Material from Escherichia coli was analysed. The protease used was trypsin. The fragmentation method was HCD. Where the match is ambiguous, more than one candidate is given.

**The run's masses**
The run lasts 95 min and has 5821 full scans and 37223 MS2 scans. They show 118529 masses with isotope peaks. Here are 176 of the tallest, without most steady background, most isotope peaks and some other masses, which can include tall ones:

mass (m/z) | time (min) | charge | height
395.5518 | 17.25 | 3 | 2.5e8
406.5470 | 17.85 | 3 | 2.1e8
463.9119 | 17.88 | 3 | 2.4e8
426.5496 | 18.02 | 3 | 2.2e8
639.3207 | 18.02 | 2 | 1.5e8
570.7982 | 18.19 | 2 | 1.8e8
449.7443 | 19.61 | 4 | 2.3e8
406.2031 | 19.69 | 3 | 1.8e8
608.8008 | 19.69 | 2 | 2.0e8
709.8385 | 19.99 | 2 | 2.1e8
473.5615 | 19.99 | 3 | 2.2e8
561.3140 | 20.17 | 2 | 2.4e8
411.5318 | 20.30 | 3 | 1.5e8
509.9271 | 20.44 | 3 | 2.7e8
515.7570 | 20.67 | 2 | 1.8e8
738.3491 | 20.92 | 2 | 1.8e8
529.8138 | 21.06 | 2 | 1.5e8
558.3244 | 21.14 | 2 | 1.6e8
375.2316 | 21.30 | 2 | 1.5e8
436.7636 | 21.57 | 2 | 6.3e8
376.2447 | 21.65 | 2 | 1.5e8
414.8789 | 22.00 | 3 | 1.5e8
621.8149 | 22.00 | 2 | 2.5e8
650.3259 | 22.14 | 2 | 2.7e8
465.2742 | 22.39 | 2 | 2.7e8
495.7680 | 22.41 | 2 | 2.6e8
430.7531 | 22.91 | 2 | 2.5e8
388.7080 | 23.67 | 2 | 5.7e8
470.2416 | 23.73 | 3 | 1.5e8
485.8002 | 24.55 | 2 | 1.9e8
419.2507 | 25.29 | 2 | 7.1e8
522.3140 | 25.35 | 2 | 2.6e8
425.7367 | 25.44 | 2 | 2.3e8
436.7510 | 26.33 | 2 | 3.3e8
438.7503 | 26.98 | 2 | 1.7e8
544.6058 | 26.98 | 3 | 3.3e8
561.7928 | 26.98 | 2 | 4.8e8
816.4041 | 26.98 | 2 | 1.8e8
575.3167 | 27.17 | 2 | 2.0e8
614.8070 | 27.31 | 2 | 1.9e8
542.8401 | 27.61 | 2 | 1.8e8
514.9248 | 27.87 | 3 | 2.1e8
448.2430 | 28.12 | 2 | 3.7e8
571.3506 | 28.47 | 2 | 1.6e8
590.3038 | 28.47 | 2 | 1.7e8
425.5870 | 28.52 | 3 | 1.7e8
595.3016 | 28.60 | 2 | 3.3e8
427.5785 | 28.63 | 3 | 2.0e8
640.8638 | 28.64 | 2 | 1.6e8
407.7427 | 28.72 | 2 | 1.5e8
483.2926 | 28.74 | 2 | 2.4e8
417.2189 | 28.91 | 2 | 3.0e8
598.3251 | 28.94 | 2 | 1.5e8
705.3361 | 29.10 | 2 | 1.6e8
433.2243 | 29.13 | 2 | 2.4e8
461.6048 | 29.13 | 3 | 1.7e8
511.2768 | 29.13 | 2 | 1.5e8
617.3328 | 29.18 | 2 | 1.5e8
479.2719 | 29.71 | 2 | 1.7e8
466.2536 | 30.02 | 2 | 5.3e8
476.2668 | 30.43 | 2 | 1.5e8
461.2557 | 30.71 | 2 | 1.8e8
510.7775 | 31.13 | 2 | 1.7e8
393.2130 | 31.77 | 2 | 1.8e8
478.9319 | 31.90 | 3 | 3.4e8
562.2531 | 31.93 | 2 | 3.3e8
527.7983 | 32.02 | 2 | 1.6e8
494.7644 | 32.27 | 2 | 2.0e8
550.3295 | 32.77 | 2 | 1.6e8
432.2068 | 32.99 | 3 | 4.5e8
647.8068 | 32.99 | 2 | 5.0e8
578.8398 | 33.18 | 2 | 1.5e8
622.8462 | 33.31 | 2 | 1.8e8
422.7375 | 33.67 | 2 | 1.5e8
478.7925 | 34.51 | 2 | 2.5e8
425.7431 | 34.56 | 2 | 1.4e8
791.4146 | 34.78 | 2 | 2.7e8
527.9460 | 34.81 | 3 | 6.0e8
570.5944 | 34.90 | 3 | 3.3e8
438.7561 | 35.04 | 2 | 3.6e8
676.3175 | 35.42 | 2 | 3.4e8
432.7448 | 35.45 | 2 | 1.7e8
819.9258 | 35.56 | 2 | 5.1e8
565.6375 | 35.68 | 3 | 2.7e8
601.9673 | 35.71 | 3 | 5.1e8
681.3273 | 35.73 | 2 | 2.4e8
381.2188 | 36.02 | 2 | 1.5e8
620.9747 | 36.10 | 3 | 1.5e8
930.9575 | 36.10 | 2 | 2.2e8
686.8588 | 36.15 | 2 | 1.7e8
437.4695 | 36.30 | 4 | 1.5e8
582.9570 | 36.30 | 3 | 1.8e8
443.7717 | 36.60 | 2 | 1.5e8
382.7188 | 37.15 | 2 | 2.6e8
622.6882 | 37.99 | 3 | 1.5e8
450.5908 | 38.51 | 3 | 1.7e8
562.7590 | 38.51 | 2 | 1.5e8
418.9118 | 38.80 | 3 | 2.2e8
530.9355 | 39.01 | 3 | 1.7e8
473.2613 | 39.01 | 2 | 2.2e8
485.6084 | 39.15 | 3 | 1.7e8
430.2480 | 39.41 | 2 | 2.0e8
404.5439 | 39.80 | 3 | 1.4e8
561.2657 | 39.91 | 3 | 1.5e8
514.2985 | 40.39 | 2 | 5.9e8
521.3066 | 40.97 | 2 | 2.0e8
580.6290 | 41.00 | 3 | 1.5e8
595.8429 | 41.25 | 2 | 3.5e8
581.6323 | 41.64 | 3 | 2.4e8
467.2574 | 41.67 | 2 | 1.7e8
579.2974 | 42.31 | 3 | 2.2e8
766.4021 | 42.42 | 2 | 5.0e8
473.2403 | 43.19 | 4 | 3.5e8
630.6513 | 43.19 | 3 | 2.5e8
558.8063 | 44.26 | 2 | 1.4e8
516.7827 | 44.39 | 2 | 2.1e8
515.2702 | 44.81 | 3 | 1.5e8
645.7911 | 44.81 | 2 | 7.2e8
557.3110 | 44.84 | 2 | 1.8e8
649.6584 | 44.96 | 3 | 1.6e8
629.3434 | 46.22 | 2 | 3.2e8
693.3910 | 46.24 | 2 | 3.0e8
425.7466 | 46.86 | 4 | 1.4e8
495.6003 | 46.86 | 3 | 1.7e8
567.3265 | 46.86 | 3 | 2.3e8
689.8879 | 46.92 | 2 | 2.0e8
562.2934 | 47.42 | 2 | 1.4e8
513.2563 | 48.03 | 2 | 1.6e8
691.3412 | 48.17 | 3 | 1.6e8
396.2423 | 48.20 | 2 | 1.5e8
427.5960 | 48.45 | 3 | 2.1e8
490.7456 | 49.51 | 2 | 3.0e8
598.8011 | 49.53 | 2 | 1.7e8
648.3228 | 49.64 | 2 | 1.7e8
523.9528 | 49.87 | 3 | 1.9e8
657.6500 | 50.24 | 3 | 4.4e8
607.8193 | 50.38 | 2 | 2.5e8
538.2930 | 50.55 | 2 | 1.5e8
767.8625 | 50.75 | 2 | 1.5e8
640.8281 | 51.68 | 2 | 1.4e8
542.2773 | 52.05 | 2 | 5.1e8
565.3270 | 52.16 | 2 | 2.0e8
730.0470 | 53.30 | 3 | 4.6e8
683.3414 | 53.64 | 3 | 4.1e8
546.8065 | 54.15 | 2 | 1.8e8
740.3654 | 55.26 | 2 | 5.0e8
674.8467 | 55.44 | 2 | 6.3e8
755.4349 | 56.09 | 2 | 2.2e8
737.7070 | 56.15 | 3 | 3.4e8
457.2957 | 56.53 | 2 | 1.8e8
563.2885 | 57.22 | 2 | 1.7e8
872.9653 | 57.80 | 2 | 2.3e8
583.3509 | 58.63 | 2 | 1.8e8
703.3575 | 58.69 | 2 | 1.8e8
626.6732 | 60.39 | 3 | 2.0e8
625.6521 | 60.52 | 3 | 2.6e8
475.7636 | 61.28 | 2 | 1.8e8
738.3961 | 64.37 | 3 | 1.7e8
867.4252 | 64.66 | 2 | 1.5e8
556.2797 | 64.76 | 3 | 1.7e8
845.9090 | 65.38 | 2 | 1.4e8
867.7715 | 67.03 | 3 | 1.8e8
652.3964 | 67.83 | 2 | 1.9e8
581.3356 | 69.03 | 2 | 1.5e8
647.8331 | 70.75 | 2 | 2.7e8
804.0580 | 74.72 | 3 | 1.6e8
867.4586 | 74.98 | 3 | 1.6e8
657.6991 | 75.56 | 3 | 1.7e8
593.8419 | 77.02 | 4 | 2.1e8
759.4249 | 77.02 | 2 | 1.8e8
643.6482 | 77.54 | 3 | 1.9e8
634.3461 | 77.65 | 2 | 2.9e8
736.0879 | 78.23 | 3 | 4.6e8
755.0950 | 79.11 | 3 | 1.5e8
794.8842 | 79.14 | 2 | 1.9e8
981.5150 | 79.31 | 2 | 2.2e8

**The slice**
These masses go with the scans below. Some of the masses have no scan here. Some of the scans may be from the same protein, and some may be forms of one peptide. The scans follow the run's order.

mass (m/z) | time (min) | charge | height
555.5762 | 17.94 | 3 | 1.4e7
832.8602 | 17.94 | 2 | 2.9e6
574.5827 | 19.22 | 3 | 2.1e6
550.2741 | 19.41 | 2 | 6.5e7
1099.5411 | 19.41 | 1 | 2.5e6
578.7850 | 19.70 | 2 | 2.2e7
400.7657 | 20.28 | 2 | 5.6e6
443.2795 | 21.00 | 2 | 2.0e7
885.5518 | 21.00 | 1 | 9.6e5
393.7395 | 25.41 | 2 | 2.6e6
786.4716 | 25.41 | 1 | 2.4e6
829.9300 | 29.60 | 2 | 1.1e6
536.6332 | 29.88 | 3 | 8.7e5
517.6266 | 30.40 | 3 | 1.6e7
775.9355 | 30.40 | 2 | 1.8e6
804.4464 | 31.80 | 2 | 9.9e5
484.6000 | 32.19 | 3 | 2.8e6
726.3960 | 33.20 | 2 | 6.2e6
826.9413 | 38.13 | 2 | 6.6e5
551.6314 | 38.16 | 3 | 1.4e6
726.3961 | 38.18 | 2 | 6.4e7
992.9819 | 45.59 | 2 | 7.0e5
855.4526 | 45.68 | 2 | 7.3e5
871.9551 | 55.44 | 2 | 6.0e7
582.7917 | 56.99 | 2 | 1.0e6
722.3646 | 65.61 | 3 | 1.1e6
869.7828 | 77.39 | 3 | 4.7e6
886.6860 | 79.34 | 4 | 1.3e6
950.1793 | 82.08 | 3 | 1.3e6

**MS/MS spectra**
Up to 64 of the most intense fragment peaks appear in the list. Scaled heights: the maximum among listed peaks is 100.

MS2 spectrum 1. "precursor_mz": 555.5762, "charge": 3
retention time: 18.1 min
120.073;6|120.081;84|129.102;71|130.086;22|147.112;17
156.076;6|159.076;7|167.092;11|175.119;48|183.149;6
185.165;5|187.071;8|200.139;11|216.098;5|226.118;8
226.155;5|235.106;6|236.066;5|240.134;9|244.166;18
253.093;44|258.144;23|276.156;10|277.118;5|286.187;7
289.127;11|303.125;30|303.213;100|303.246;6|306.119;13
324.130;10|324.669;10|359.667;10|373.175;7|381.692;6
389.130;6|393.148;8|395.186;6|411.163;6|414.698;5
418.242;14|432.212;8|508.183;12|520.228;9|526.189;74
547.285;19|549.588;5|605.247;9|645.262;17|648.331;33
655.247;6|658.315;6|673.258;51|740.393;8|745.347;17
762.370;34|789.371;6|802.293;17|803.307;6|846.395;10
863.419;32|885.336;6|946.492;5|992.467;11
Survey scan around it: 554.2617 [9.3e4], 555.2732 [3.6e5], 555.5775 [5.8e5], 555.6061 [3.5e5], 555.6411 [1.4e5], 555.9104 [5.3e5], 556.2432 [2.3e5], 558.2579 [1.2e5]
Peak identities:
120.08,imm F
159.08,int AS
175.12,y1
187.07,int DA
216.10,int TN
253.09,b2
277.12,int FE
286.19,y2-NH3
303.21,y2
306.12,b3-H2O
324.13,b3
324.67,y5²⁺
373.18,y6-NH3²⁺
381.69,y6²⁺
389.13,int DASD
393.15,b4-H2O
411.16,b4
418.24,y3
432.21,y7²⁺
508.18,b5-H2O
526.19,b5
547.29,y4
645.26,a6
648.33,y5
655.25,b6-H2O
673.26,b6
745.35,y6-NH3
762.37,y6
802.29,b7
846.40,y7-NH3
863.42,y7
885.34,b8-H2O
992.47,y8
Shortlist: {"HDASDFETNTEDKR": "firm"}
From: Disulfide-bond oxidoreductase YghU (yghU, Q46845)

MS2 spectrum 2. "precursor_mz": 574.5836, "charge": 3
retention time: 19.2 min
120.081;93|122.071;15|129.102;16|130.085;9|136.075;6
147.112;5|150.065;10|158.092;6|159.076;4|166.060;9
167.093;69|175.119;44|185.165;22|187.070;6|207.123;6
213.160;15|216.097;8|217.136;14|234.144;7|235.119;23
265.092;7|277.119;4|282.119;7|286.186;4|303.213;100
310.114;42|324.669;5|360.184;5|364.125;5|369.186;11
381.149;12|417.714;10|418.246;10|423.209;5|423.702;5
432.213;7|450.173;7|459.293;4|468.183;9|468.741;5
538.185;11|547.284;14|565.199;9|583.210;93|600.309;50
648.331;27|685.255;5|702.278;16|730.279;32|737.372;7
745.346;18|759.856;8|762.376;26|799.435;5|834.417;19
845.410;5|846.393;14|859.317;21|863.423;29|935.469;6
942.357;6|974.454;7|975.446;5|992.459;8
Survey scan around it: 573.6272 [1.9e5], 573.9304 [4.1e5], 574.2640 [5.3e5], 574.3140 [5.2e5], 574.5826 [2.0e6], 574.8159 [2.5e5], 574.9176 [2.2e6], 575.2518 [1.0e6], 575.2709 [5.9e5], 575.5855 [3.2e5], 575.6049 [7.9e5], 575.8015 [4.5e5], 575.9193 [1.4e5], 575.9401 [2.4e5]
Compared with scan 1, this peptide measures about 57.02 Da heavier. The peaks in common include that scan's y3, y4, y5, y5²⁺, y6, y7, y7²⁺ and y8. Moved by the same mass: scan 1's b2 to 310.11, b3 to 381.15, b4 to 468.18, b5 to 583.21, b6 to 730.28.
Peak identities:
120.08,imm F
158.09,y1-NH3
159.08,int AS
167.09,a1
175.12,y1
187.07,int DA
216.10,int TN
277.12,int FE
282.12,a2
286.19,y2-NH3
303.21,y2
310.11,b2
324.67,y5²⁺
381.15,b3
418.25,y3
423.21,y7-H2O²⁺
423.70,y7-NH3²⁺
432.21,y7²⁺
450.17,b4-H2O
468.18,b4
547.28,y4
565.20,b5-H2O
583.21,b5
648.33,y5
730.28,b6
745.35,y6-NH3
762.38,y6
845.41,y7-H2O
846.39,y7-NH3
859.32,b7
863.42,y7
942.36,b8-H2O
974.45,y8-H2O
975.45,y8-NH3
992.46,y8
Shortlist: {"[Carbamidomethyl]-HDASDFETNTEDKR": "tentative", "H[Carbamidomethyl]DASDFETNTEDKR": "speculative"}
From: Disulfide-bond oxidoreductase YghU (yghU, Q46845), if the peptide is right

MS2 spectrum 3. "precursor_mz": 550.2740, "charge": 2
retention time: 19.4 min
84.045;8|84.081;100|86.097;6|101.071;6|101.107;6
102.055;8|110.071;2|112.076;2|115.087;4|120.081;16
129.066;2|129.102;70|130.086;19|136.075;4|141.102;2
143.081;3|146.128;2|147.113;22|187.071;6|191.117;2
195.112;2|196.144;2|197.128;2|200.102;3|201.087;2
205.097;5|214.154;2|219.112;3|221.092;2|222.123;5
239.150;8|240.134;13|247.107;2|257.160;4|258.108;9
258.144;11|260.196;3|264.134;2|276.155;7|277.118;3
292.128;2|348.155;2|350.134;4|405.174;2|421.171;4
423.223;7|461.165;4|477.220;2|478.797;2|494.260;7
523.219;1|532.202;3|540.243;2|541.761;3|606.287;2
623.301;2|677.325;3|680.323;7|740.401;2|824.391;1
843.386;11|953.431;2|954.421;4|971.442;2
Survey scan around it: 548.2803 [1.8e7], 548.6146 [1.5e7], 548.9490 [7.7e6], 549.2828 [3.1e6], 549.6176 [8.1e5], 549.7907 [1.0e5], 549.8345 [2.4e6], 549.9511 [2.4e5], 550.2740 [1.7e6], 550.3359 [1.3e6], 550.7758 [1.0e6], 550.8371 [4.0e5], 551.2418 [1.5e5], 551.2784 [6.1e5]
Peak identities:
84.05,imm E-H2O
84.08,imm K-NH3
101.07,imm Q
101.11,a1
102.06,imm E
120.08,imm F
129.10,y1-H2O
130.09,y1-NH3
136.08,imm Y
147.11,y1
239.15,b2-H2O
240.13,b2-NH3
257.16,b2
258.11,int GEA
258.14,y2-H2O
276.16,y2
348.16,int EAF
350.13,int YGE
405.17,int GEAF
421.17,int YGEA
423.22,y3
477.22,b8²⁺
494.26,y4
541.76,precursor-NH3²⁺
606.29,b5
623.30,y5
677.33,b6
680.32,y6
824.39,b7
843.39,y7
953.43,b8
954.42,y8-NH3
971.44,y8
Shortlist: {"KQYGEAFEK": "firm"}
From: Dihydrolipoyllysine-residue succinyltransferase component of 2-oxoglutarate dehydrogenase complex (sucB, P0AFG7)

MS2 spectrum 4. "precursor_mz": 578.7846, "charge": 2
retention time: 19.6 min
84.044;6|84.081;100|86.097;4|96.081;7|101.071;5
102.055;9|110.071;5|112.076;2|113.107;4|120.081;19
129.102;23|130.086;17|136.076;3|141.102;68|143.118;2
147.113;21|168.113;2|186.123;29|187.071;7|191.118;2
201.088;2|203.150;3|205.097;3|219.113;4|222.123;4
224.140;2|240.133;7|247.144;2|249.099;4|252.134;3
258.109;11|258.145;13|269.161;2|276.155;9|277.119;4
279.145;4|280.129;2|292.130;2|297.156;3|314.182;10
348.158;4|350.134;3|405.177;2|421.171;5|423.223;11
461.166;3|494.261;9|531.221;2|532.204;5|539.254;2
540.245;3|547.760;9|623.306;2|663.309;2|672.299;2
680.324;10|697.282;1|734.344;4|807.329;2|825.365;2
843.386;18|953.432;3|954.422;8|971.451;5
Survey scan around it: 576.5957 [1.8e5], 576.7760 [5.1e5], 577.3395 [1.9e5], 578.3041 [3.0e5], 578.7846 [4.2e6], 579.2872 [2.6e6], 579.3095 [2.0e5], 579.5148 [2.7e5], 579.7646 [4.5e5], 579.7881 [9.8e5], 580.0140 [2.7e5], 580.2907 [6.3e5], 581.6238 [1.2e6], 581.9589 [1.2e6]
Against scan 3, this peptide measures about 57.02 Da heavier. Recurring here: scan 3's y1, y2, y3, y4, y5, y6, y7 and y8. Shifted by that mass: scan 3's b2 to 314.18, b5 to 663.31, b6 to 734.34.
Peak identities:
84.04,imm E-H2O
84.08,imm K-NH3
101.07,imm Q
102.06,imm E
120.08,imm F
129.10,y1-H2O
130.09,y1-NH3
136.08,imm Y
147.11,y1
186.12,b1
258.11,int GEA
258.15,y2-H2O
276.16,y2
297.16,b2-NH3
314.18,b2
348.16,int EAF
350.13,int YGE
405.18,int GEAF
421.17,int YGEA
423.22,y3
494.26,y4
623.31,y5
663.31,b5
680.32,y6
734.34,b6
843.39,y7
953.43,y8-H2O
954.42,y8-NH3
971.45,y8
Shortlist: {"[Carbamidomethyl]-KQYGEAFEK": "fair", "K[Carbamidomethyl]QYGEAFEK": "speculative"}
From: Dihydrolipoyllysine-residue succinyltransferase component of 2-oxoglutarate dehydrogenase complex (sucB, P0AFG7)

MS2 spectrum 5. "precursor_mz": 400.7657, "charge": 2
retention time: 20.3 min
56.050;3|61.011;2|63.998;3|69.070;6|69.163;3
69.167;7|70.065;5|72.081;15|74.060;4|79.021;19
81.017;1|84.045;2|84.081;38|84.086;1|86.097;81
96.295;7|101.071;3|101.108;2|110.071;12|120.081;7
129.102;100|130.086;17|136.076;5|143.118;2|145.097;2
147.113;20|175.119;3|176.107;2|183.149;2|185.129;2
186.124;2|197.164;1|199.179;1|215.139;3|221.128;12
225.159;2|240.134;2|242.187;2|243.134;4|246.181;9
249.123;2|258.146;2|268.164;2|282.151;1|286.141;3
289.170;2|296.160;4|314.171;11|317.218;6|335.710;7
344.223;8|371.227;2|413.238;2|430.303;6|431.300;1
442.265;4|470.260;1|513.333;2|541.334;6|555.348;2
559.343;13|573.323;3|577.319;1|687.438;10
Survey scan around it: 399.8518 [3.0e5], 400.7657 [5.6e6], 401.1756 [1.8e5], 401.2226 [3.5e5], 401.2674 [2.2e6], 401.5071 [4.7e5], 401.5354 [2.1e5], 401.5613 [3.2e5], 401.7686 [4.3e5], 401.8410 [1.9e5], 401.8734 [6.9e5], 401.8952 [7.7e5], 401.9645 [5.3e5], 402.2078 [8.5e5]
Peak identities:
72.08,imm V
84.05,imm E-H2O
84.08,imm K-NH3
86.10,imm L/I
101.11,imm K
129.10,y1-H2O
130.09,y1-NH3
147.11,y1
225.16,b2-NH3
242.19,b2
246.18,y2
296.16,int ELA-H2O
314.17,int ELA
317.22,y3
335.71,y6-NH3²⁺
344.22,y6²⁺
371.23,b3
413.24,int ELAV
430.30,y4
442.27,int KELA
541.33,y5-H2O
555.35,b5
559.34,y5
687.44,y6
Shortlist: {"IKELAVK": "firm"}
From: Dihydrolipoyllysine-residue succinyltransferase component of 2-oxoglutarate dehydrogenase complex (sucB, P0AFG7)

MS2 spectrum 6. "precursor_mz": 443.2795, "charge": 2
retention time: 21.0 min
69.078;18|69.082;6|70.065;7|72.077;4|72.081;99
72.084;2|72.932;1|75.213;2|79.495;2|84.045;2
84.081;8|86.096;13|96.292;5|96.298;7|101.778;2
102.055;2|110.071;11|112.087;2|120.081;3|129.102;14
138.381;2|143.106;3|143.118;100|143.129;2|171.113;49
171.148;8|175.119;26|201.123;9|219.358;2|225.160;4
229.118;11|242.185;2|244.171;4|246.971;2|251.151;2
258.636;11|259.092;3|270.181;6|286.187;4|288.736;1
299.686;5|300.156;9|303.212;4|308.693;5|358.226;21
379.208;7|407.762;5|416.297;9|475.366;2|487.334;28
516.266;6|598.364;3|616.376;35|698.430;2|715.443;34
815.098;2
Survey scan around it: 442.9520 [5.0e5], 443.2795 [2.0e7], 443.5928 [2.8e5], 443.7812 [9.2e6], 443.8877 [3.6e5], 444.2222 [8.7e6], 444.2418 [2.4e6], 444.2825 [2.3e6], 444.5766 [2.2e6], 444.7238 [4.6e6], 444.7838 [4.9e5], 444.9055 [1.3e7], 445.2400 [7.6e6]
Peak identities:
72.08,imm V
84.05,imm E-H2O
84.08,imm K-NH3
86.10,imm L/I
102.06,imm E
112.09,imm R-NH3
143.12,a2
171.11,b2
175.12,y1
201.12,int VE-CO
229.12,int VE
242.19,a3
244.17,y4²⁺
270.18,b3
286.19,y2-NH3
299.69,y5-H2O²⁺
300.16,int VEA
303.21,y2
308.69,y5²⁺
358.23,y6²⁺
407.76,y7²⁺
416.30,y3
487.33,y4
598.36,y5-H2O
616.38,y5
715.44,y6
Shortlist: {"AVVEALKR": "firm"}
From: Dihydrolipoyllysine-residue succinyltransferase component of 2-oxoglutarate dehydrogenase complex (sucB, P0AFG7)

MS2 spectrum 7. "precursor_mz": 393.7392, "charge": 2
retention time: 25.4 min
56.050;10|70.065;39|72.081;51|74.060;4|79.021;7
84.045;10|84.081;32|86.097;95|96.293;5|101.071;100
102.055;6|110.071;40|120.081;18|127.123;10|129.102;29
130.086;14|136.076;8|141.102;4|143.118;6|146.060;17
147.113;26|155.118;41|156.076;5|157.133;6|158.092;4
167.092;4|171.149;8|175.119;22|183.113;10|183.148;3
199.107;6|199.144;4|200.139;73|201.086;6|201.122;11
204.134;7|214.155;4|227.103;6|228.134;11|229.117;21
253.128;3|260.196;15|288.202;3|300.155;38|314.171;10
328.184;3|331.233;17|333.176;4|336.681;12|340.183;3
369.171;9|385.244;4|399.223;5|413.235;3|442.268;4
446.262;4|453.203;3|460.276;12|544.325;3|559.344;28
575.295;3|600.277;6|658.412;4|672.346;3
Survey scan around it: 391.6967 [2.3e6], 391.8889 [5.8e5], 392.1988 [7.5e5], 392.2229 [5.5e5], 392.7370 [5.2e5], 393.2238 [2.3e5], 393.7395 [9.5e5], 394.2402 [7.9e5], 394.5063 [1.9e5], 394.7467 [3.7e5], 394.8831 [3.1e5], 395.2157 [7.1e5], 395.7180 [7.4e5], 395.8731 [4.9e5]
Peak identities:
72.08,imm V
84.05,imm E-H2O
84.08,imm K-NH3
86.10,imm L/I
101.07,a1
102.06,imm E
129.10,y1-H2O
130.09,y1-NH3
147.11,y1
171.15,int VV-CO
199.14,int VV
200.14,a2
201.09,int EA
201.12,int VE-CO
228.13,b2
229.12,int VE
260.20,y2
300.16,int VEA
314.17,int EAL
328.18,int VVE
331.23,y3
399.22,int VVEA
442.27,y4-H2O
460.28,y4
559.34,y5
658.41,y6
Shortlist: {"[Carbamidomethyl]-AVVEALK": "good"}
From: Dihydrolipoyllysine-residue succinyltransferase component of 2-oxoglutarate dehydrogenase complex (sucB, P0AFG7)

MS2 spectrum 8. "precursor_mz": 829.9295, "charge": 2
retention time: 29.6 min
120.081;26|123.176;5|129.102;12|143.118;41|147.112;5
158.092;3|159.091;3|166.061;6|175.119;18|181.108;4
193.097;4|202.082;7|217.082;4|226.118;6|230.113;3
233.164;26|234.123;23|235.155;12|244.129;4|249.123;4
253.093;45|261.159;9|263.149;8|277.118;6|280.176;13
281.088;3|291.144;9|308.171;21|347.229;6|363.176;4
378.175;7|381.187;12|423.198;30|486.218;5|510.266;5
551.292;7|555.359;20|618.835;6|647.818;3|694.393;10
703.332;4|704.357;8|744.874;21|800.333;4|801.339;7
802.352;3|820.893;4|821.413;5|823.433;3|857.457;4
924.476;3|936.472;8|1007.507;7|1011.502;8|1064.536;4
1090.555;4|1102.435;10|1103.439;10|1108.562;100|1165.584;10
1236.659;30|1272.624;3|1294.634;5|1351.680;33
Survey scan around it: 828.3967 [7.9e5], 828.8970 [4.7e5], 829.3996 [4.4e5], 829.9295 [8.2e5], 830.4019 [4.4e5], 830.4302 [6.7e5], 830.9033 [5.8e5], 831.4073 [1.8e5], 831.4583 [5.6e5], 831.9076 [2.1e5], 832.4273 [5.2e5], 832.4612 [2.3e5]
Peak identities: no ion series assigned
Shortlist: not identified

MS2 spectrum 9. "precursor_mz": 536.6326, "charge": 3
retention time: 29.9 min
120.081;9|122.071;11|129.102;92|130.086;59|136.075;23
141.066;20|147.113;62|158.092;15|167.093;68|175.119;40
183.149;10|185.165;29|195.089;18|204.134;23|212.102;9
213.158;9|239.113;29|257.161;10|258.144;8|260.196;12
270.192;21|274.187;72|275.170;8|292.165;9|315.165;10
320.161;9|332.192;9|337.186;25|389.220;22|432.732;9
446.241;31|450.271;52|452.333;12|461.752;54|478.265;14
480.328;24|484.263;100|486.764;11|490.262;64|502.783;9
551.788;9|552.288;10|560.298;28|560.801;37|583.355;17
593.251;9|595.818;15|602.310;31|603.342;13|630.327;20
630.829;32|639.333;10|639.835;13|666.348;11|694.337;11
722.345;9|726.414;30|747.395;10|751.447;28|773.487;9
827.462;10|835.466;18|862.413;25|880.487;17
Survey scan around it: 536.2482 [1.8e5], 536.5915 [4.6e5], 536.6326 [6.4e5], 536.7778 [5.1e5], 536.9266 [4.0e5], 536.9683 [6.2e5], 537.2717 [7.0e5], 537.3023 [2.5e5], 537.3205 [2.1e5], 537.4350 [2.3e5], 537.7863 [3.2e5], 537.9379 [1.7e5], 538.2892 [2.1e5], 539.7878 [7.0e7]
Peak identities:
129.10,y1-H2O
130.09,y1-NH3
147.11,y1
260.20,y2
270.19,b2
389.22,b6²⁺
446.24,b7²⁺
502.78,b8²⁺
551.79,b9-NH3²⁺
552.29,b9-NH3²⁺ M+1
560.30,b9²⁺
560.80,b9²⁺ M+1
583.36,b5
595.82,b10²⁺
630.33,b11-H2O²⁺
639.33,b11²⁺
639.84,b11²⁺ M+1
Shortlist: {"RLLAEH[Carbamidomethyl]NLDASAIK": "fair"}
From: Dihydrolipoyllysine-residue succinyltransferase component of 2-oxoglutarate dehydrogenase complex (sucB, P0AFG7), if the peptide is right

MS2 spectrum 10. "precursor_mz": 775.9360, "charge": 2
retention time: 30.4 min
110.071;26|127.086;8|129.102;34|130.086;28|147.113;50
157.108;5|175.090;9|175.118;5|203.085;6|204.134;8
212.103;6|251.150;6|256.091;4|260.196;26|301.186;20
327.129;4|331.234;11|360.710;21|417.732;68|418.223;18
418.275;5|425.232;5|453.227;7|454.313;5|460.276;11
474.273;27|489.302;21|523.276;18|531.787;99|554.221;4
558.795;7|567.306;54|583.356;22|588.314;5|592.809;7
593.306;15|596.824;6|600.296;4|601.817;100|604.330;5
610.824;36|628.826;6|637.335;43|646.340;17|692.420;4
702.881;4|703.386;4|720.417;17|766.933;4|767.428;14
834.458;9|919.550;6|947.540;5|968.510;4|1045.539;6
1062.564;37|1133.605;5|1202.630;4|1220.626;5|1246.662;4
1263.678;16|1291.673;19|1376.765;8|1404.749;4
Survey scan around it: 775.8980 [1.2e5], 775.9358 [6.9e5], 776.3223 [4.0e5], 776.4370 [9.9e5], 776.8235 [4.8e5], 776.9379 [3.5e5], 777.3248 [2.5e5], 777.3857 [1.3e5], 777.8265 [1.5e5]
Peak identities:
110.07,imm H
129.10,y1-H2O
130.09,y1-NH3
147.11,y1
260.20,y2
331.23,y3
417.73,b7²⁺
454.31,b4
474.27,b8²⁺
489.30,y5
523.28,b9-NH3²⁺
531.79,b9²⁺
558.80,b10-NH3²⁺
567.31,b10²⁺
583.36,b5
601.82,b11-H2O²⁺
604.33,y6
610.82,b11²⁺
637.34,b12-H2O²⁺
646.34,b12²⁺
692.42,a6
702.88,b13²⁺
703.39,b6-NH3
720.42,b6
766.93,precursor-H2O²⁺
767.43,precursor-NH3²⁺
834.46,b7
919.55,a8
947.54,b8
968.51,y9
1045.54,b9-NH3
1062.56,b9
1133.61,b10
1202.63,b11-H2O
1220.63,b11
1263.68,y12-H2O
1291.67,b12
1376.77,a13
1404.75,b13
Shortlist: {"RLLAEHNLDASAIK": "firm"}
From: Dihydrolipoyllysine-residue succinyltransferase component of 2-oxoglutarate dehydrogenase complex (sucB, P0AFG7)

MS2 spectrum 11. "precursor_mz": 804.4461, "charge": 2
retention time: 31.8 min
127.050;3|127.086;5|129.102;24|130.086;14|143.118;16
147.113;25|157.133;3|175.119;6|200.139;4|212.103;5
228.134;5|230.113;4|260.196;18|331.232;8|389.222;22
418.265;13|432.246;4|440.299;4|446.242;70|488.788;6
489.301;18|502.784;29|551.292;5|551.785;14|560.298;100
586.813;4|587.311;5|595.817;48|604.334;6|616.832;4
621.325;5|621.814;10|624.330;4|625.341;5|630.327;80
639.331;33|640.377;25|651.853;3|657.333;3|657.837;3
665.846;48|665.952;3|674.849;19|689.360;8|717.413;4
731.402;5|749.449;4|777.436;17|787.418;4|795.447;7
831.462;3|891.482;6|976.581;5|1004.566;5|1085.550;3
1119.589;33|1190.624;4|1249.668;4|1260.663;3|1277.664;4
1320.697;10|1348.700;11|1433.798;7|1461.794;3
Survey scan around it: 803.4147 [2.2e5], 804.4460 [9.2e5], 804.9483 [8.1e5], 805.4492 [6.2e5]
Peak identities: no ion series assigned
Shortlist: none found

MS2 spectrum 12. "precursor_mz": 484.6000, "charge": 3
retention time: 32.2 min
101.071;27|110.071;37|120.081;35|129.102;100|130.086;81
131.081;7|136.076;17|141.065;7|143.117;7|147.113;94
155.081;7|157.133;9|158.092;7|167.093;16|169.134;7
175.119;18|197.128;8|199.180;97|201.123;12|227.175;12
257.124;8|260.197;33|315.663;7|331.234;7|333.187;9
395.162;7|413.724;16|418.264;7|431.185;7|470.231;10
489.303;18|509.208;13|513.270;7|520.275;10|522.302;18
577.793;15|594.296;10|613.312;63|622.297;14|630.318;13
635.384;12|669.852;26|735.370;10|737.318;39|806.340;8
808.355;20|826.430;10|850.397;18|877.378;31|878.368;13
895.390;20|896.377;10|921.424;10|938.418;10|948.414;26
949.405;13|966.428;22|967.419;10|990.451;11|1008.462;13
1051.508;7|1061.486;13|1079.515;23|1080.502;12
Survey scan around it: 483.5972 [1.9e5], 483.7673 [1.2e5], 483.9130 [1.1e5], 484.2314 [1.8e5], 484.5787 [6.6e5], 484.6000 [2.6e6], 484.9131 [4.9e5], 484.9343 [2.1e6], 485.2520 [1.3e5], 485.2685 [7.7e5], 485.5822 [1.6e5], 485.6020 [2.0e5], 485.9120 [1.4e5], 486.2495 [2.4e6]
Relative to scan 10, the neutral mass is about 99.08 Da lighter. Recurring here: scan 10's y1, y2, y3 and y5.
Peak identities:
110.07,imm H
129.10,y1-H2O
130.09,y1-NH3
147.11,y1
199.18,a2
201.12,y4-NH3²⁺
227.18,b2
260.20,y2
331.23,y3
418.26,y4
489.30,y5
509.21,int AEH[Carbamidomethyl]N
513.27,y9²⁺
577.79,y10²⁺
613.31,y11²⁺
669.85,y12²⁺
Shortlist: {"LLAEH[Carbamidomethyl]NLDASAIK": "fair"}
From: Dihydrolipoyllysine-residue succinyltransferase component of 2-oxoglutarate dehydrogenase complex (sucB, P0AFG7), if the peptide is right

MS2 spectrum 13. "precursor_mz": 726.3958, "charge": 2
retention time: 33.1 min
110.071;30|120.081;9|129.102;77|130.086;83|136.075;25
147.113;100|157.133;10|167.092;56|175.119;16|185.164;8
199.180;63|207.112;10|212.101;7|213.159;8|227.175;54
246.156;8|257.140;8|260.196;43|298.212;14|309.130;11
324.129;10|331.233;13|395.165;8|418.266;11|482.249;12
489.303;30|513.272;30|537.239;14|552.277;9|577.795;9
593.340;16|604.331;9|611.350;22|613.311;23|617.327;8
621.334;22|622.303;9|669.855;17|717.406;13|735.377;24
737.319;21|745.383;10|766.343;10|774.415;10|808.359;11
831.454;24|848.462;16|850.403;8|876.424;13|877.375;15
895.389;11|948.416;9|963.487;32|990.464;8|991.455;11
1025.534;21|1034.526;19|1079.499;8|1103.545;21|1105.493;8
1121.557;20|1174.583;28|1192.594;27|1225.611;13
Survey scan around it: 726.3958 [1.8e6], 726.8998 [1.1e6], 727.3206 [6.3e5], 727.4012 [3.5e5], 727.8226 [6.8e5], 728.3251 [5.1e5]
Compared with scan 10, this peptide measures about 99.08 Da lighter. Recurring here: scan 10's y1, y2, y3, y5 and y6. Shifted by that mass, divided by the ion's charge: scan 10's b6 to 621.33 (b5 here), b7 to 735.38 (b6 here), b8 to 848.46 (b7 here), b9 to 963.49 (b8 here), b9²⁺ to 482.25 (b8²⁺ here).
Peak identities:
110.07,imm H
129.10,y1-H2O
130.09,y1-NH3
147.11,y1
199.18,a2
227.18,b2
260.20,y2
298.21,b3
309.13,int H[Carbamidomethyl]N
324.13,int EH[Carbamidomethyl]
331.23,y3
395.17,int AEH[Carbamidomethyl]
418.27,y4
482.25,b8²⁺
489.30,y5
513.27,y9²⁺
537.24,int H[Carbamidomethyl]NLD
552.28,b10-H2O²⁺
577.80,y10²⁺
593.34,a5
604.33,y6
613.31,y11²⁺
621.33,b5
669.86,y12²⁺
717.41,y7
735.38,b6
831.45,y8
848.46,b7
963.49,b8
1025.53,y9
1034.53,b9
1103.55,b10-H2O
1121.56,b10
1174.58,b11-H2O
1192.59,b11
1225.61,y11
Shortlist: {"LLAEH[Carbamidomethyl]NLDASAIK": "fair"}
From: Dihydrolipoyllysine-residue succinyltransferase component of 2-oxoglutarate dehydrogenase complex (sucB, P0AFG7), if the peptide is right

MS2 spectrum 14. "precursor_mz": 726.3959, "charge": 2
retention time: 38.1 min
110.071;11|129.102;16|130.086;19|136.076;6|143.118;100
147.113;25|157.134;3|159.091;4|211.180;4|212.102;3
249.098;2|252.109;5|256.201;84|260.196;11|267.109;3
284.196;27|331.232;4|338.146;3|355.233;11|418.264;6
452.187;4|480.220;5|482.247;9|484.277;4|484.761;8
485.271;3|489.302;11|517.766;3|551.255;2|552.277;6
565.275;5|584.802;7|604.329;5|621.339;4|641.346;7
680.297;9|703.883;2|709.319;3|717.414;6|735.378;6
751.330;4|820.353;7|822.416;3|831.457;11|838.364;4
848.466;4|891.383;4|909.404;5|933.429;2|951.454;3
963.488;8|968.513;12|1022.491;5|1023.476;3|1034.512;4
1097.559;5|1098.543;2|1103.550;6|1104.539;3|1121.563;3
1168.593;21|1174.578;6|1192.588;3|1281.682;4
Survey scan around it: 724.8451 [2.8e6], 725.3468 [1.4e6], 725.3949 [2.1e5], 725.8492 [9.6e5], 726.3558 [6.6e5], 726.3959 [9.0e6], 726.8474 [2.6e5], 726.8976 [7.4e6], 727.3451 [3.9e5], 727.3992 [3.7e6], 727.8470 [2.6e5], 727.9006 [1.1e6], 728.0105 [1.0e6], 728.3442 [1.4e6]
Compared with scan 10, the neutral mass is about 99.08 Da lighter. Recurring here: that scan's y1, y2, y3, y5, y6 and y9. Moved by the same mass: scan 10's b4 to 355.23 (b3 here), b5 to 484.28 (b4 here), b6 to 621.34 (b5 here), b7 to 735.38 (b6 here), b8 to 848.47 (b7 here).
Peak identities:
110.07,imm H
129.10,y1-H2O
130.09,y1-NH3
143.12,a1
147.11,y1
249.10,int EH-H2O
252.11,int HN
256.20,a2
260.20,y2
267.11,int EH
284.20,b2
331.23,y3
338.15,int AEH
355.23,b3
418.26,y4
452.19,int AEHN
480.22,int HNLD
482.25,b8²⁺
484.28,b4
484.76,y9²⁺
489.30,y5
517.77,b9²⁺
552.28,b10-H2O²⁺
584.80,y11²⁺
604.33,y6
621.34,b5
641.35,y12²⁺
717.41,y7
735.38,b6
831.46,y8
848.47,b7
963.49,b8
968.51,y9
1097.56,y10
1103.55,b10-H2O
1104.54,b10-NH3
1121.56,b10
1168.59,y11
1174.58,b11-H2O
1192.59,b11
1281.68,y12
Shortlist: {"[Carbamidomethyl]-LLAEHNLDASAIK": "fair"}
From: Dihydrolipoyllysine-residue succinyltransferase component of 2-oxoglutarate dehydrogenase complex (sucB, P0AFG7), if the peptide is right

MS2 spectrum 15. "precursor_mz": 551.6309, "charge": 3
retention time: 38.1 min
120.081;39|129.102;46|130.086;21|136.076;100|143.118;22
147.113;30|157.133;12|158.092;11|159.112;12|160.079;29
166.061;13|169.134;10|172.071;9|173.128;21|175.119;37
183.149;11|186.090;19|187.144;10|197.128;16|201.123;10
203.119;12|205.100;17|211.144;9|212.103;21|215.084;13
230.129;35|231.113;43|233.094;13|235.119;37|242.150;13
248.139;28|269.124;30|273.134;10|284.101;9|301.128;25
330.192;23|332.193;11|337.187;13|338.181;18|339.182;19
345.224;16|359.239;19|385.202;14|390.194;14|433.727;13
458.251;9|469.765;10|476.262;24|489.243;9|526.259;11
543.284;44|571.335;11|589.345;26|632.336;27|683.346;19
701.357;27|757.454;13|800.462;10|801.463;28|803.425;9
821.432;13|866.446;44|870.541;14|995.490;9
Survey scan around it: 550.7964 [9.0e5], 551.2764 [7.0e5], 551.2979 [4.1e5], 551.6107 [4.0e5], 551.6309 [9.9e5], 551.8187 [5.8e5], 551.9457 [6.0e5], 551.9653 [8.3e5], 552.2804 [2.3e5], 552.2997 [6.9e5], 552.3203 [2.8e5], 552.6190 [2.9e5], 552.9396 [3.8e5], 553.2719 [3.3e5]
Peak identities:
129.10,y1-H2O
130.09,y1-NH3
136.08,imm Y
147.11,y1
235.12,b2
269.12,int PNG
330.19,b3-H2O
332.19,y3
458.25,b4-H2O
476.26,b4
526.26,y5-NH3
543.28,y5
571.34,b5-H2O
589.35,b5
683.35,y7-H2O
701.36,y7
821.43,b7-H2O
Shortlist: {"HPLQLYSLGTPNGQK": "firm"}
From: Disulfide-bond oxidoreductase YghU (yghU, Q46845)
Likely also present: QFPNGIEPHGTDALR [z=3] - y1 175.12, y3 359.24, y6 632.34, y8 866.45, y9 995.49

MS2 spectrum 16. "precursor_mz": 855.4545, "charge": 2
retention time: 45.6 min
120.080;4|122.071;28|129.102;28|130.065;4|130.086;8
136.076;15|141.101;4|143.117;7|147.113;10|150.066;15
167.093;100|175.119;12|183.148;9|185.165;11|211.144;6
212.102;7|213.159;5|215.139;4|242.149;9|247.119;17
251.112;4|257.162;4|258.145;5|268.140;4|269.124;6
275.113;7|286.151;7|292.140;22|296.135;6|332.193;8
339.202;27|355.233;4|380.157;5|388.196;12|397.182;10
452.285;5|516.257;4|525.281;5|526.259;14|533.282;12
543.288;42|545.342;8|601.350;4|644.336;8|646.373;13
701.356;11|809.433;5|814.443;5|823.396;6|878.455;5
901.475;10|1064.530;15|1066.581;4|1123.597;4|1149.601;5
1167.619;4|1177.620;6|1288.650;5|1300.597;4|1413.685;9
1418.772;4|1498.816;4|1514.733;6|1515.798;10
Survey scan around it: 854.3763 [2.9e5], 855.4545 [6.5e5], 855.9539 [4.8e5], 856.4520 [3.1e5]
Peak identities:
129.10,y1-H2O
130.09,y1-NH3
136.08,imm Y
147.11,y1
167.09,a1
183.15,int PL-CO
211.14,int PL
212.10,int PN
242.15,int LQ
257.16,y2-H2O
258.15,y2-NH3
269.12,int PNG
292.14,b2
332.19,y3
339.20,int PLQ
355.23,int LQL
397.18,int PNGQ
452.29,int PLQL
516.26,b4-NH3
526.26,y5-NH3
533.28,b4
543.29,y5
644.34,y6
646.37,b5
701.36,y7
809.43,b6
814.44,y8
878.46,b7-H2O
901.48,y9
1064.53,y10
1149.60,b10-H2O
1167.62,b10
1177.62,y11
1288.65,y12-NH3
1418.77,y13
Shortlist: {"[Carbamidomethyl]-HPLQLYSLGTPNGQK": "speculative", "H[Carbamidomethyl]PLQLYSLGTPNGQK": "speculative"}
From: Disulfide-bond oxidoreductase YghU (yghU, Q46845), if the peptide is right

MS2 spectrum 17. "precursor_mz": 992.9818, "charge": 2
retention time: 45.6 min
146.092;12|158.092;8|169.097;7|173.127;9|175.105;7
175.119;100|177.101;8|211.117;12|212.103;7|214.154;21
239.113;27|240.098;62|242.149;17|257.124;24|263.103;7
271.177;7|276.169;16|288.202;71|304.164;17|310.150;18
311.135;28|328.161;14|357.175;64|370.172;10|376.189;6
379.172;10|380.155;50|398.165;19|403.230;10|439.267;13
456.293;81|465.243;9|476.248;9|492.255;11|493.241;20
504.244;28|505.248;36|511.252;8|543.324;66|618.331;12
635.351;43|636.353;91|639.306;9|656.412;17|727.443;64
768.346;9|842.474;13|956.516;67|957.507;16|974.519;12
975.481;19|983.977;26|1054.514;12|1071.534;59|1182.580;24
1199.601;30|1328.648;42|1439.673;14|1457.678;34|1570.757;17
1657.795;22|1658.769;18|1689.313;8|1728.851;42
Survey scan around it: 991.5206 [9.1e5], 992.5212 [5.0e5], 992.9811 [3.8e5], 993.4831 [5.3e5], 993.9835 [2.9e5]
Peak identities:
158.09,y1-NH3
169.10,int PA
175.12,y1
239.11,b2-H2O
240.10,b2-NH3
257.12,b2
271.18,y2-NH3
288.20,y2
310.15,b3-H2O
311.14,b3-NH3
328.16,b3
398.17,b4-NH3
439.27,y4-NH3
456.29,y4
511.25,b5-NH3
543.32,y5
639.31,b6-H2O
656.41,y6
727.44,y7
768.35,b7-H2O
842.47,y8
956.52,y9
983.98,precursor-H2O²⁺
1054.51,y10-NH3
1071.53,y10
1182.58,y11-NH3
1199.60,y11
1328.65,y12
1439.67,y13-H2O
1457.68,y13
1570.76,y14
1657.80,y15
1728.85,y16
Shortlist: {"QQASLEEQN[Deamidated]NDALSPAIR": "fair", "QQASLEEQNN[Deamidated]DALSPAIR": "speculative"}
From: Dihydrolipoyllysine-residue succinyltransferase component of 2-oxoglutarate dehydrogenase complex (sucB, P0AFG7)

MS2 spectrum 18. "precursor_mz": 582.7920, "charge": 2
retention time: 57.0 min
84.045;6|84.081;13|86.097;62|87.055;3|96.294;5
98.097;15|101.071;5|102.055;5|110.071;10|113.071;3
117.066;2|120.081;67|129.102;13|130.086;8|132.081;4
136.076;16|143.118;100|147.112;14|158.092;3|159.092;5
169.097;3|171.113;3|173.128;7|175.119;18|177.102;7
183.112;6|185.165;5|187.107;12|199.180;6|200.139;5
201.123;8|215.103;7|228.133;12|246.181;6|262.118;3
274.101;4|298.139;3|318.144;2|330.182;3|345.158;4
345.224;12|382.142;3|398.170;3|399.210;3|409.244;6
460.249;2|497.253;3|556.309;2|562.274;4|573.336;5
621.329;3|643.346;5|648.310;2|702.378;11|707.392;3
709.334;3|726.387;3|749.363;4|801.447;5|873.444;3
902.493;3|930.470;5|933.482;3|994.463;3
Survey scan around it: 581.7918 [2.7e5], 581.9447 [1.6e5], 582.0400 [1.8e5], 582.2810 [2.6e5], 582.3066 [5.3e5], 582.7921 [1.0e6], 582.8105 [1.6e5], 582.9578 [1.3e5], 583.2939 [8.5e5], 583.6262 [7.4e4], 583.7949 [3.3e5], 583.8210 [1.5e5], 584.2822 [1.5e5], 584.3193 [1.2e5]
Peak identities:
84.08,imm K-NH3
86.10,imm L/I
120.08,imm F
129.10,y1-H2O
130.09,y1-NH3
136.08,imm Y
143.12,a1
147.11,y1
171.11,b1
200.14,a2
228.13,b2
246.18,y2
382.14,int FM[Oxidation]S
398.17,int SFY
409.24,y3
556.31,y4
643.35,y5
873.44,y7-CH4SO
930.47,y8-CH4SO
994.46,y8
Shortlist: {"[Carbamidomethyl]-LGFM[Oxidation]SFYVK": "fair"}
From: Dihydrolipoyllysine-residue succinyltransferase component of 2-oxoglutarate dehydrogenase complex (sucB, P0AFG7), if the peptide is right

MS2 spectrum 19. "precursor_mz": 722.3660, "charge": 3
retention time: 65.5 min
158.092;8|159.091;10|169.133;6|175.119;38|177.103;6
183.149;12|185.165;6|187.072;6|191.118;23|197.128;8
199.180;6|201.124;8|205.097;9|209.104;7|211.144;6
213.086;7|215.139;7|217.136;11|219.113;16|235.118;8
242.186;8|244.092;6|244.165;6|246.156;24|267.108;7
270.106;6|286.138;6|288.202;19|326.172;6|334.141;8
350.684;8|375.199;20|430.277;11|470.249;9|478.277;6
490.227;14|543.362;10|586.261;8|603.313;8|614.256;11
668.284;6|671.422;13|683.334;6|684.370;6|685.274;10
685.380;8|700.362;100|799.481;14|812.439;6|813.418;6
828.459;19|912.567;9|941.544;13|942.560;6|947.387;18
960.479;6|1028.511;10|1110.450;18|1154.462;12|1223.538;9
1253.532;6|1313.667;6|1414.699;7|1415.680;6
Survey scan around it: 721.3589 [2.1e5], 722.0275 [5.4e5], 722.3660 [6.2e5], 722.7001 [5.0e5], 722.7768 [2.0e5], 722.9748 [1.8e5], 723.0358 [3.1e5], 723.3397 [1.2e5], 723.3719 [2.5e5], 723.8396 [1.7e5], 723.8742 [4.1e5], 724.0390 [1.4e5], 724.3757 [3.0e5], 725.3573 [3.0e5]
Peak identities:
158.09,y1-NH3
175.12,y1
217.14,a2
288.20,y2
430.28,y4
543.36,y5
586.26,b5
671.42,y6
799.48,y7
912.57,y8
1154.46,b10
1253.53,b11
Shortlist: {"MLDEPHEC[Carbamidomethyl]AAVLQQIAAIR": "firm"}
From: Transcriptional repressor RcnR (rcnR, P64532)
Likely also present: AFEEHAFDYLLKPIDEAR [z=3] - b2 219.11, y2 246.16, y3 375.20, y4 490.23, y5 603.31, b5 614.26, y6 700.36, y7 828.46, y8 941.54, b8 947.39, b9 1110.45, b10 1223.54

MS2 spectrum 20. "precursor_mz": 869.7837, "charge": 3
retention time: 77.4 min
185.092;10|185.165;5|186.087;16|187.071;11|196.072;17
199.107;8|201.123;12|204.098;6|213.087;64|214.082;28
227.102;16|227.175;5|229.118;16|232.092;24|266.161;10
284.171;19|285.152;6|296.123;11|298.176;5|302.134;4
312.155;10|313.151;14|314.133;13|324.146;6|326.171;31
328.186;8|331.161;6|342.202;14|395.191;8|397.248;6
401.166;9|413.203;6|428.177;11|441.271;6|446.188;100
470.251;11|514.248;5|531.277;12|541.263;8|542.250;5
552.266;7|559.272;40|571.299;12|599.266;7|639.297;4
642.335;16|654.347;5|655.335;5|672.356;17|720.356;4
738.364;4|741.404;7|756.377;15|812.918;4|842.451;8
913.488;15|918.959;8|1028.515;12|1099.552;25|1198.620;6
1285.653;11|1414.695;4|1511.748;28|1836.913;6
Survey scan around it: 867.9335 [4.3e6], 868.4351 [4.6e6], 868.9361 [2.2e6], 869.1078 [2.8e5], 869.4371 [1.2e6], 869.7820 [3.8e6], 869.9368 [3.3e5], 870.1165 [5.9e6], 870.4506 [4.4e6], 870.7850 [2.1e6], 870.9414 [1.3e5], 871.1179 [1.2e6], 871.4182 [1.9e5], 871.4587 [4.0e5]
Peak identities:
185.09,int PD-CO
187.07,int AD
199.11,int PE-CO
201.12,int TV
204.10,a2
213.09,int PD
214.08,b2-H2O
227.10,int PE
227.18,int IL
229.12,int DI
232.09,b2
266.16,y2-H2O
284.17,y2
296.12,int PES-H2O
302.13,int SVD
312.16,int VPD
313.15,b3-H2O
314.13,int PES
324.15,int WH
326.17,int PDL
328.19,int VDI
331.16,b3
342.20,int DIL
413.20,int PESV
428.18,b4-H2O
441.27,int VDIL
446.19,b4
470.25,y3
531.28,a5
541.26,b5-H2O
552.27,int PDLPE
559.27,b5
571.30,y4
599.27,int PESVAD
639.30,int PDLPES
642.34,y5
654.35,b6-H2O
672.36,b6
741.40,y6
756.38,y14²⁺
812.92,y15²⁺
842.45,y7
913.49,y8
918.96,y17²⁺
1028.52,y9
1099.55,y10
1198.62,y11
1285.65,y12
1414.70,y13
1511.75,y14
1836.91,y17
Shortlist: {"[Carbamidomethyl]-SSVDILVPDLPESVADATVATWHK": "fair"}
From: Dihydrolipoyllysine-residue succinyltransferase component of 2-oxoglutarate dehydrogenase complex (sucB, P0AFG7), if the peptide is right

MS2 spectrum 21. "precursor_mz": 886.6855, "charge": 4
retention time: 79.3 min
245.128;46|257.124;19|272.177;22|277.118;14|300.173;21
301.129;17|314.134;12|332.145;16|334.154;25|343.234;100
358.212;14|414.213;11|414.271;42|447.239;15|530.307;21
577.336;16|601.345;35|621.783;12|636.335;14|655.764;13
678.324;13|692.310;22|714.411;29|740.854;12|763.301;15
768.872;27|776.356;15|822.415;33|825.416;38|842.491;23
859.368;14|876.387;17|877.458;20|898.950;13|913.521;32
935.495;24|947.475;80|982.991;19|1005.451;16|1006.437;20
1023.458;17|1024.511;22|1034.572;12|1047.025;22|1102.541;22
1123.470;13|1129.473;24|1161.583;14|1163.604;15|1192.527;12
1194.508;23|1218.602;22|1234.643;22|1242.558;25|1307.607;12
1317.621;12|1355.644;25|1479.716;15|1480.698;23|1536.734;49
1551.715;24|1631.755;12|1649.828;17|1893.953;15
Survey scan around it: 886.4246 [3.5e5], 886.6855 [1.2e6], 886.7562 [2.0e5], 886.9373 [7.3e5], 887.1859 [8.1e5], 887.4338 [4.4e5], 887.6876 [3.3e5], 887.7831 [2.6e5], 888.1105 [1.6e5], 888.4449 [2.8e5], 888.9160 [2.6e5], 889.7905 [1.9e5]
Peak identities:
245.13,int PF
257.12,int QGA
272.18,int WL-CO
300.17,int WL
301.13,int NW
314.13,b3-H2O
332.15,b3
334.15,int FW
343.23,y3
358.21,int PFL
414.21,int NWL
414.27,y4
447.24,int WLF
577.34,y5
763.30,b6
768.87,y14²⁺
825.42,y15²⁺
859.37,b7-NH3
876.39,b7
877.46,y7
898.95,y16²⁺
947.48,y17²⁺
982.99,y18²⁺
1005.45,b8-H2O
1006.44,b8-NH3
1023.46,b8
1024.51,y8
1047.03,y20²⁺
1102.54,y21-NH3²⁺
1161.58,y9
1192.53,b9-NH3
1218.60,y10
1479.72,y13
1536.73,y14
1631.76,b14-H2O
1649.83,y15
1893.95,y17
Shortlist: {"TETMNWLFWLQGAAPFLGGGFGHFYHYAPVK via the M+1 peak": "firm"}
From: Disulfide-bond oxidoreductase YghU (yghU, Q46845)

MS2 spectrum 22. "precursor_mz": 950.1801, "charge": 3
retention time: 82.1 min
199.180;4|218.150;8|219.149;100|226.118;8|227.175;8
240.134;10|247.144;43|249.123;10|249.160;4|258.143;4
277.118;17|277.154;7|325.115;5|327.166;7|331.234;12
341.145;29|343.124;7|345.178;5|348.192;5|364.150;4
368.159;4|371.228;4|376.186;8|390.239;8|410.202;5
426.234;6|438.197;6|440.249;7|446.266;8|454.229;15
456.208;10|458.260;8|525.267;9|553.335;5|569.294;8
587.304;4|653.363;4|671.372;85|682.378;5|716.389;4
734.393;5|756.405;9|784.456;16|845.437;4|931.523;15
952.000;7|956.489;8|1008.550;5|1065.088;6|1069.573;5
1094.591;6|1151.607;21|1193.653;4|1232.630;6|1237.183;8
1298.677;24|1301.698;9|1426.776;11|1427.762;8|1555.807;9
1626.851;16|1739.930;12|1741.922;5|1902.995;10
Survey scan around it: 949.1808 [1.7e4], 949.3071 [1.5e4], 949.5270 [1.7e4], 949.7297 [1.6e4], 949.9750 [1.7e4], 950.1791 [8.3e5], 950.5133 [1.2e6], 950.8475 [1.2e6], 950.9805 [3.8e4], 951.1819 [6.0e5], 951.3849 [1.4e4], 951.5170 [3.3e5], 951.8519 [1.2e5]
Peak identities:
199.18,int IL-CO
218.15,y2
219.15,a2
226.12,int PQ
227.18,int IL
240.13,int EK-H2O
247.14,b2
249.12,int FE-CO
249.16,int LY-CO
258.14,int EK
277.12,int FE
277.15,int LY
331.23,y3
341.15,int PQD
345.18,int SGSI
348.19,a3
364.15,int FES
368.16,int FGY
371.23,int GSIL
376.19,b3
390.24,int LLY
446.27,y4
454.23,int LPQD
525.27,int PQDLA
653.36,y6-H2O
671.37,y6
784.46,y7
931.52,y8
952.00,y16²⁺
1008.55,y17²⁺
1065.09,y18²⁺
1094.59,y9
1151.61,y10
1193.65,y21²⁺
1237.18,y22²⁺
1298.68,y11
1301.70,y23²⁺
1426.78,y12
1555.81,y13
1626.85,y14
1739.93,y15
1903.00,y16
Shortlist: {"VFESGSILLYLAEKFGYFLPQDLAK": "firm"}
From: Disulfide-bond oxidoreductase YghU (yghU, Q46845)

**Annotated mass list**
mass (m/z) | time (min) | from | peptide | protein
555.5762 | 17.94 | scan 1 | HDASDFETNTEDKR | yghU
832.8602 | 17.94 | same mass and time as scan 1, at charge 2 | HDASDFETNTEDKR | yghU
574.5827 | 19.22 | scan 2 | [Carbamidomethyl]-HDASDFETNTEDKR (uncertain) | yghU, if the peptide is right
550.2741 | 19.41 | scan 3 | KQYGEAFEK | sucB
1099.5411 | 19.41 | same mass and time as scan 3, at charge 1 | KQYGEAFEK | sucB
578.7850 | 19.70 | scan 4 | [Carbamidomethyl]-KQYGEAFEK (site uncertain) | sucB
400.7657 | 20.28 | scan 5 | IKELAVK | sucB
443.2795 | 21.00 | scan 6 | AVVEALKR | sucB
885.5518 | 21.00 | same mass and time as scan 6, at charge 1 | AVVEALKR | sucB
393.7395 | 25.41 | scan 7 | [Carbamidomethyl]-AVVEALK | sucB
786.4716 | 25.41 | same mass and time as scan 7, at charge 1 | [Carbamidomethyl]-AVVEALK | sucB
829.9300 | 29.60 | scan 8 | unassigned | -
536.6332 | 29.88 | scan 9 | RLLAEH[Carbamidomethyl]NLDASAIK (uncertain) | sucB, if the peptide is right
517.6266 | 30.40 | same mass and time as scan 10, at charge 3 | RLLAEHNLDASAIK | sucB
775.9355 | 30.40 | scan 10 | RLLAEHNLDASAIK | sucB
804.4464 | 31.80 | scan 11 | unassigned | -
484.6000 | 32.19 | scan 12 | LLAEH[Carbamidomethyl]NLDASAIK (uncertain) | sucB, if the peptide is right
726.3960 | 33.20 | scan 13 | LLAEH[Carbamidomethyl]NLDASAIK (uncertain) | sucB, if the peptide is right
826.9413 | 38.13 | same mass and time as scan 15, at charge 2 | HPLQLYSLGTPNGQK | yghU
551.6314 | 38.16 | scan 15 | HPLQLYSLGTPNGQK | yghU
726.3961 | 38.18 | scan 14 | [Carbamidomethyl]-LLAEHNLDASAIK (uncertain) | sucB, if the peptide is right
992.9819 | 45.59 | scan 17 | QQASLEEQN[Deamidated]NDALSPAIR (site uncertain) | sucB
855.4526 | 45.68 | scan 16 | [Carbamidomethyl]-HPLQLYSLGTPNGQK (only a guess) | yghU, if the peptide is right
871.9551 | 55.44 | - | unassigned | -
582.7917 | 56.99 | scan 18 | [Carbamidomethyl]-LGFM[Oxidation]SFYVK (uncertain) | sucB, if the peptide is right
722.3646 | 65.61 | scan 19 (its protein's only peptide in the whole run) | MLDEPHEC[Carbamidomethyl]AAVLQQIAAIR | rcnR (rests on one peptide)
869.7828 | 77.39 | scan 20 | [Carbamidomethyl]-SSVDILVPDLPESVADATVATWHK (uncertain) | sucB, if the peptide is right
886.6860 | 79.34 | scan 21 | TETMNWLFWLQGAAPFLGGGFGHFYHYAPVK via the M+1 peak | yghU
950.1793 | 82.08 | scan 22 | VFESGSILLYLAEKFGYFLPQDLAK | yghU

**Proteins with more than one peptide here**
- Scans 1, 15, 21 and 22: 4 peptides of Disulfide-bond oxidoreductase YghU (yghU, Q46845). These scans cover residues 43-57, 115-139, 141-171 and 273-286 of its 288 residues. Scans 2 and 16 may belong here too.
- Scans 3, 4, 5, 6, 7, 10 and 17: 6 peptides of Dihydrolipoyllysine-residue succinyltransferase component of 2-oxoglutarate dehydrogenase complex (sucB, P0AFG7). These scans cover residues 102-133, 218-226, 241-248 and 299-305 of its 405 residues. Scans 9, 12, 13, 14, 18 and 20 may belong here too.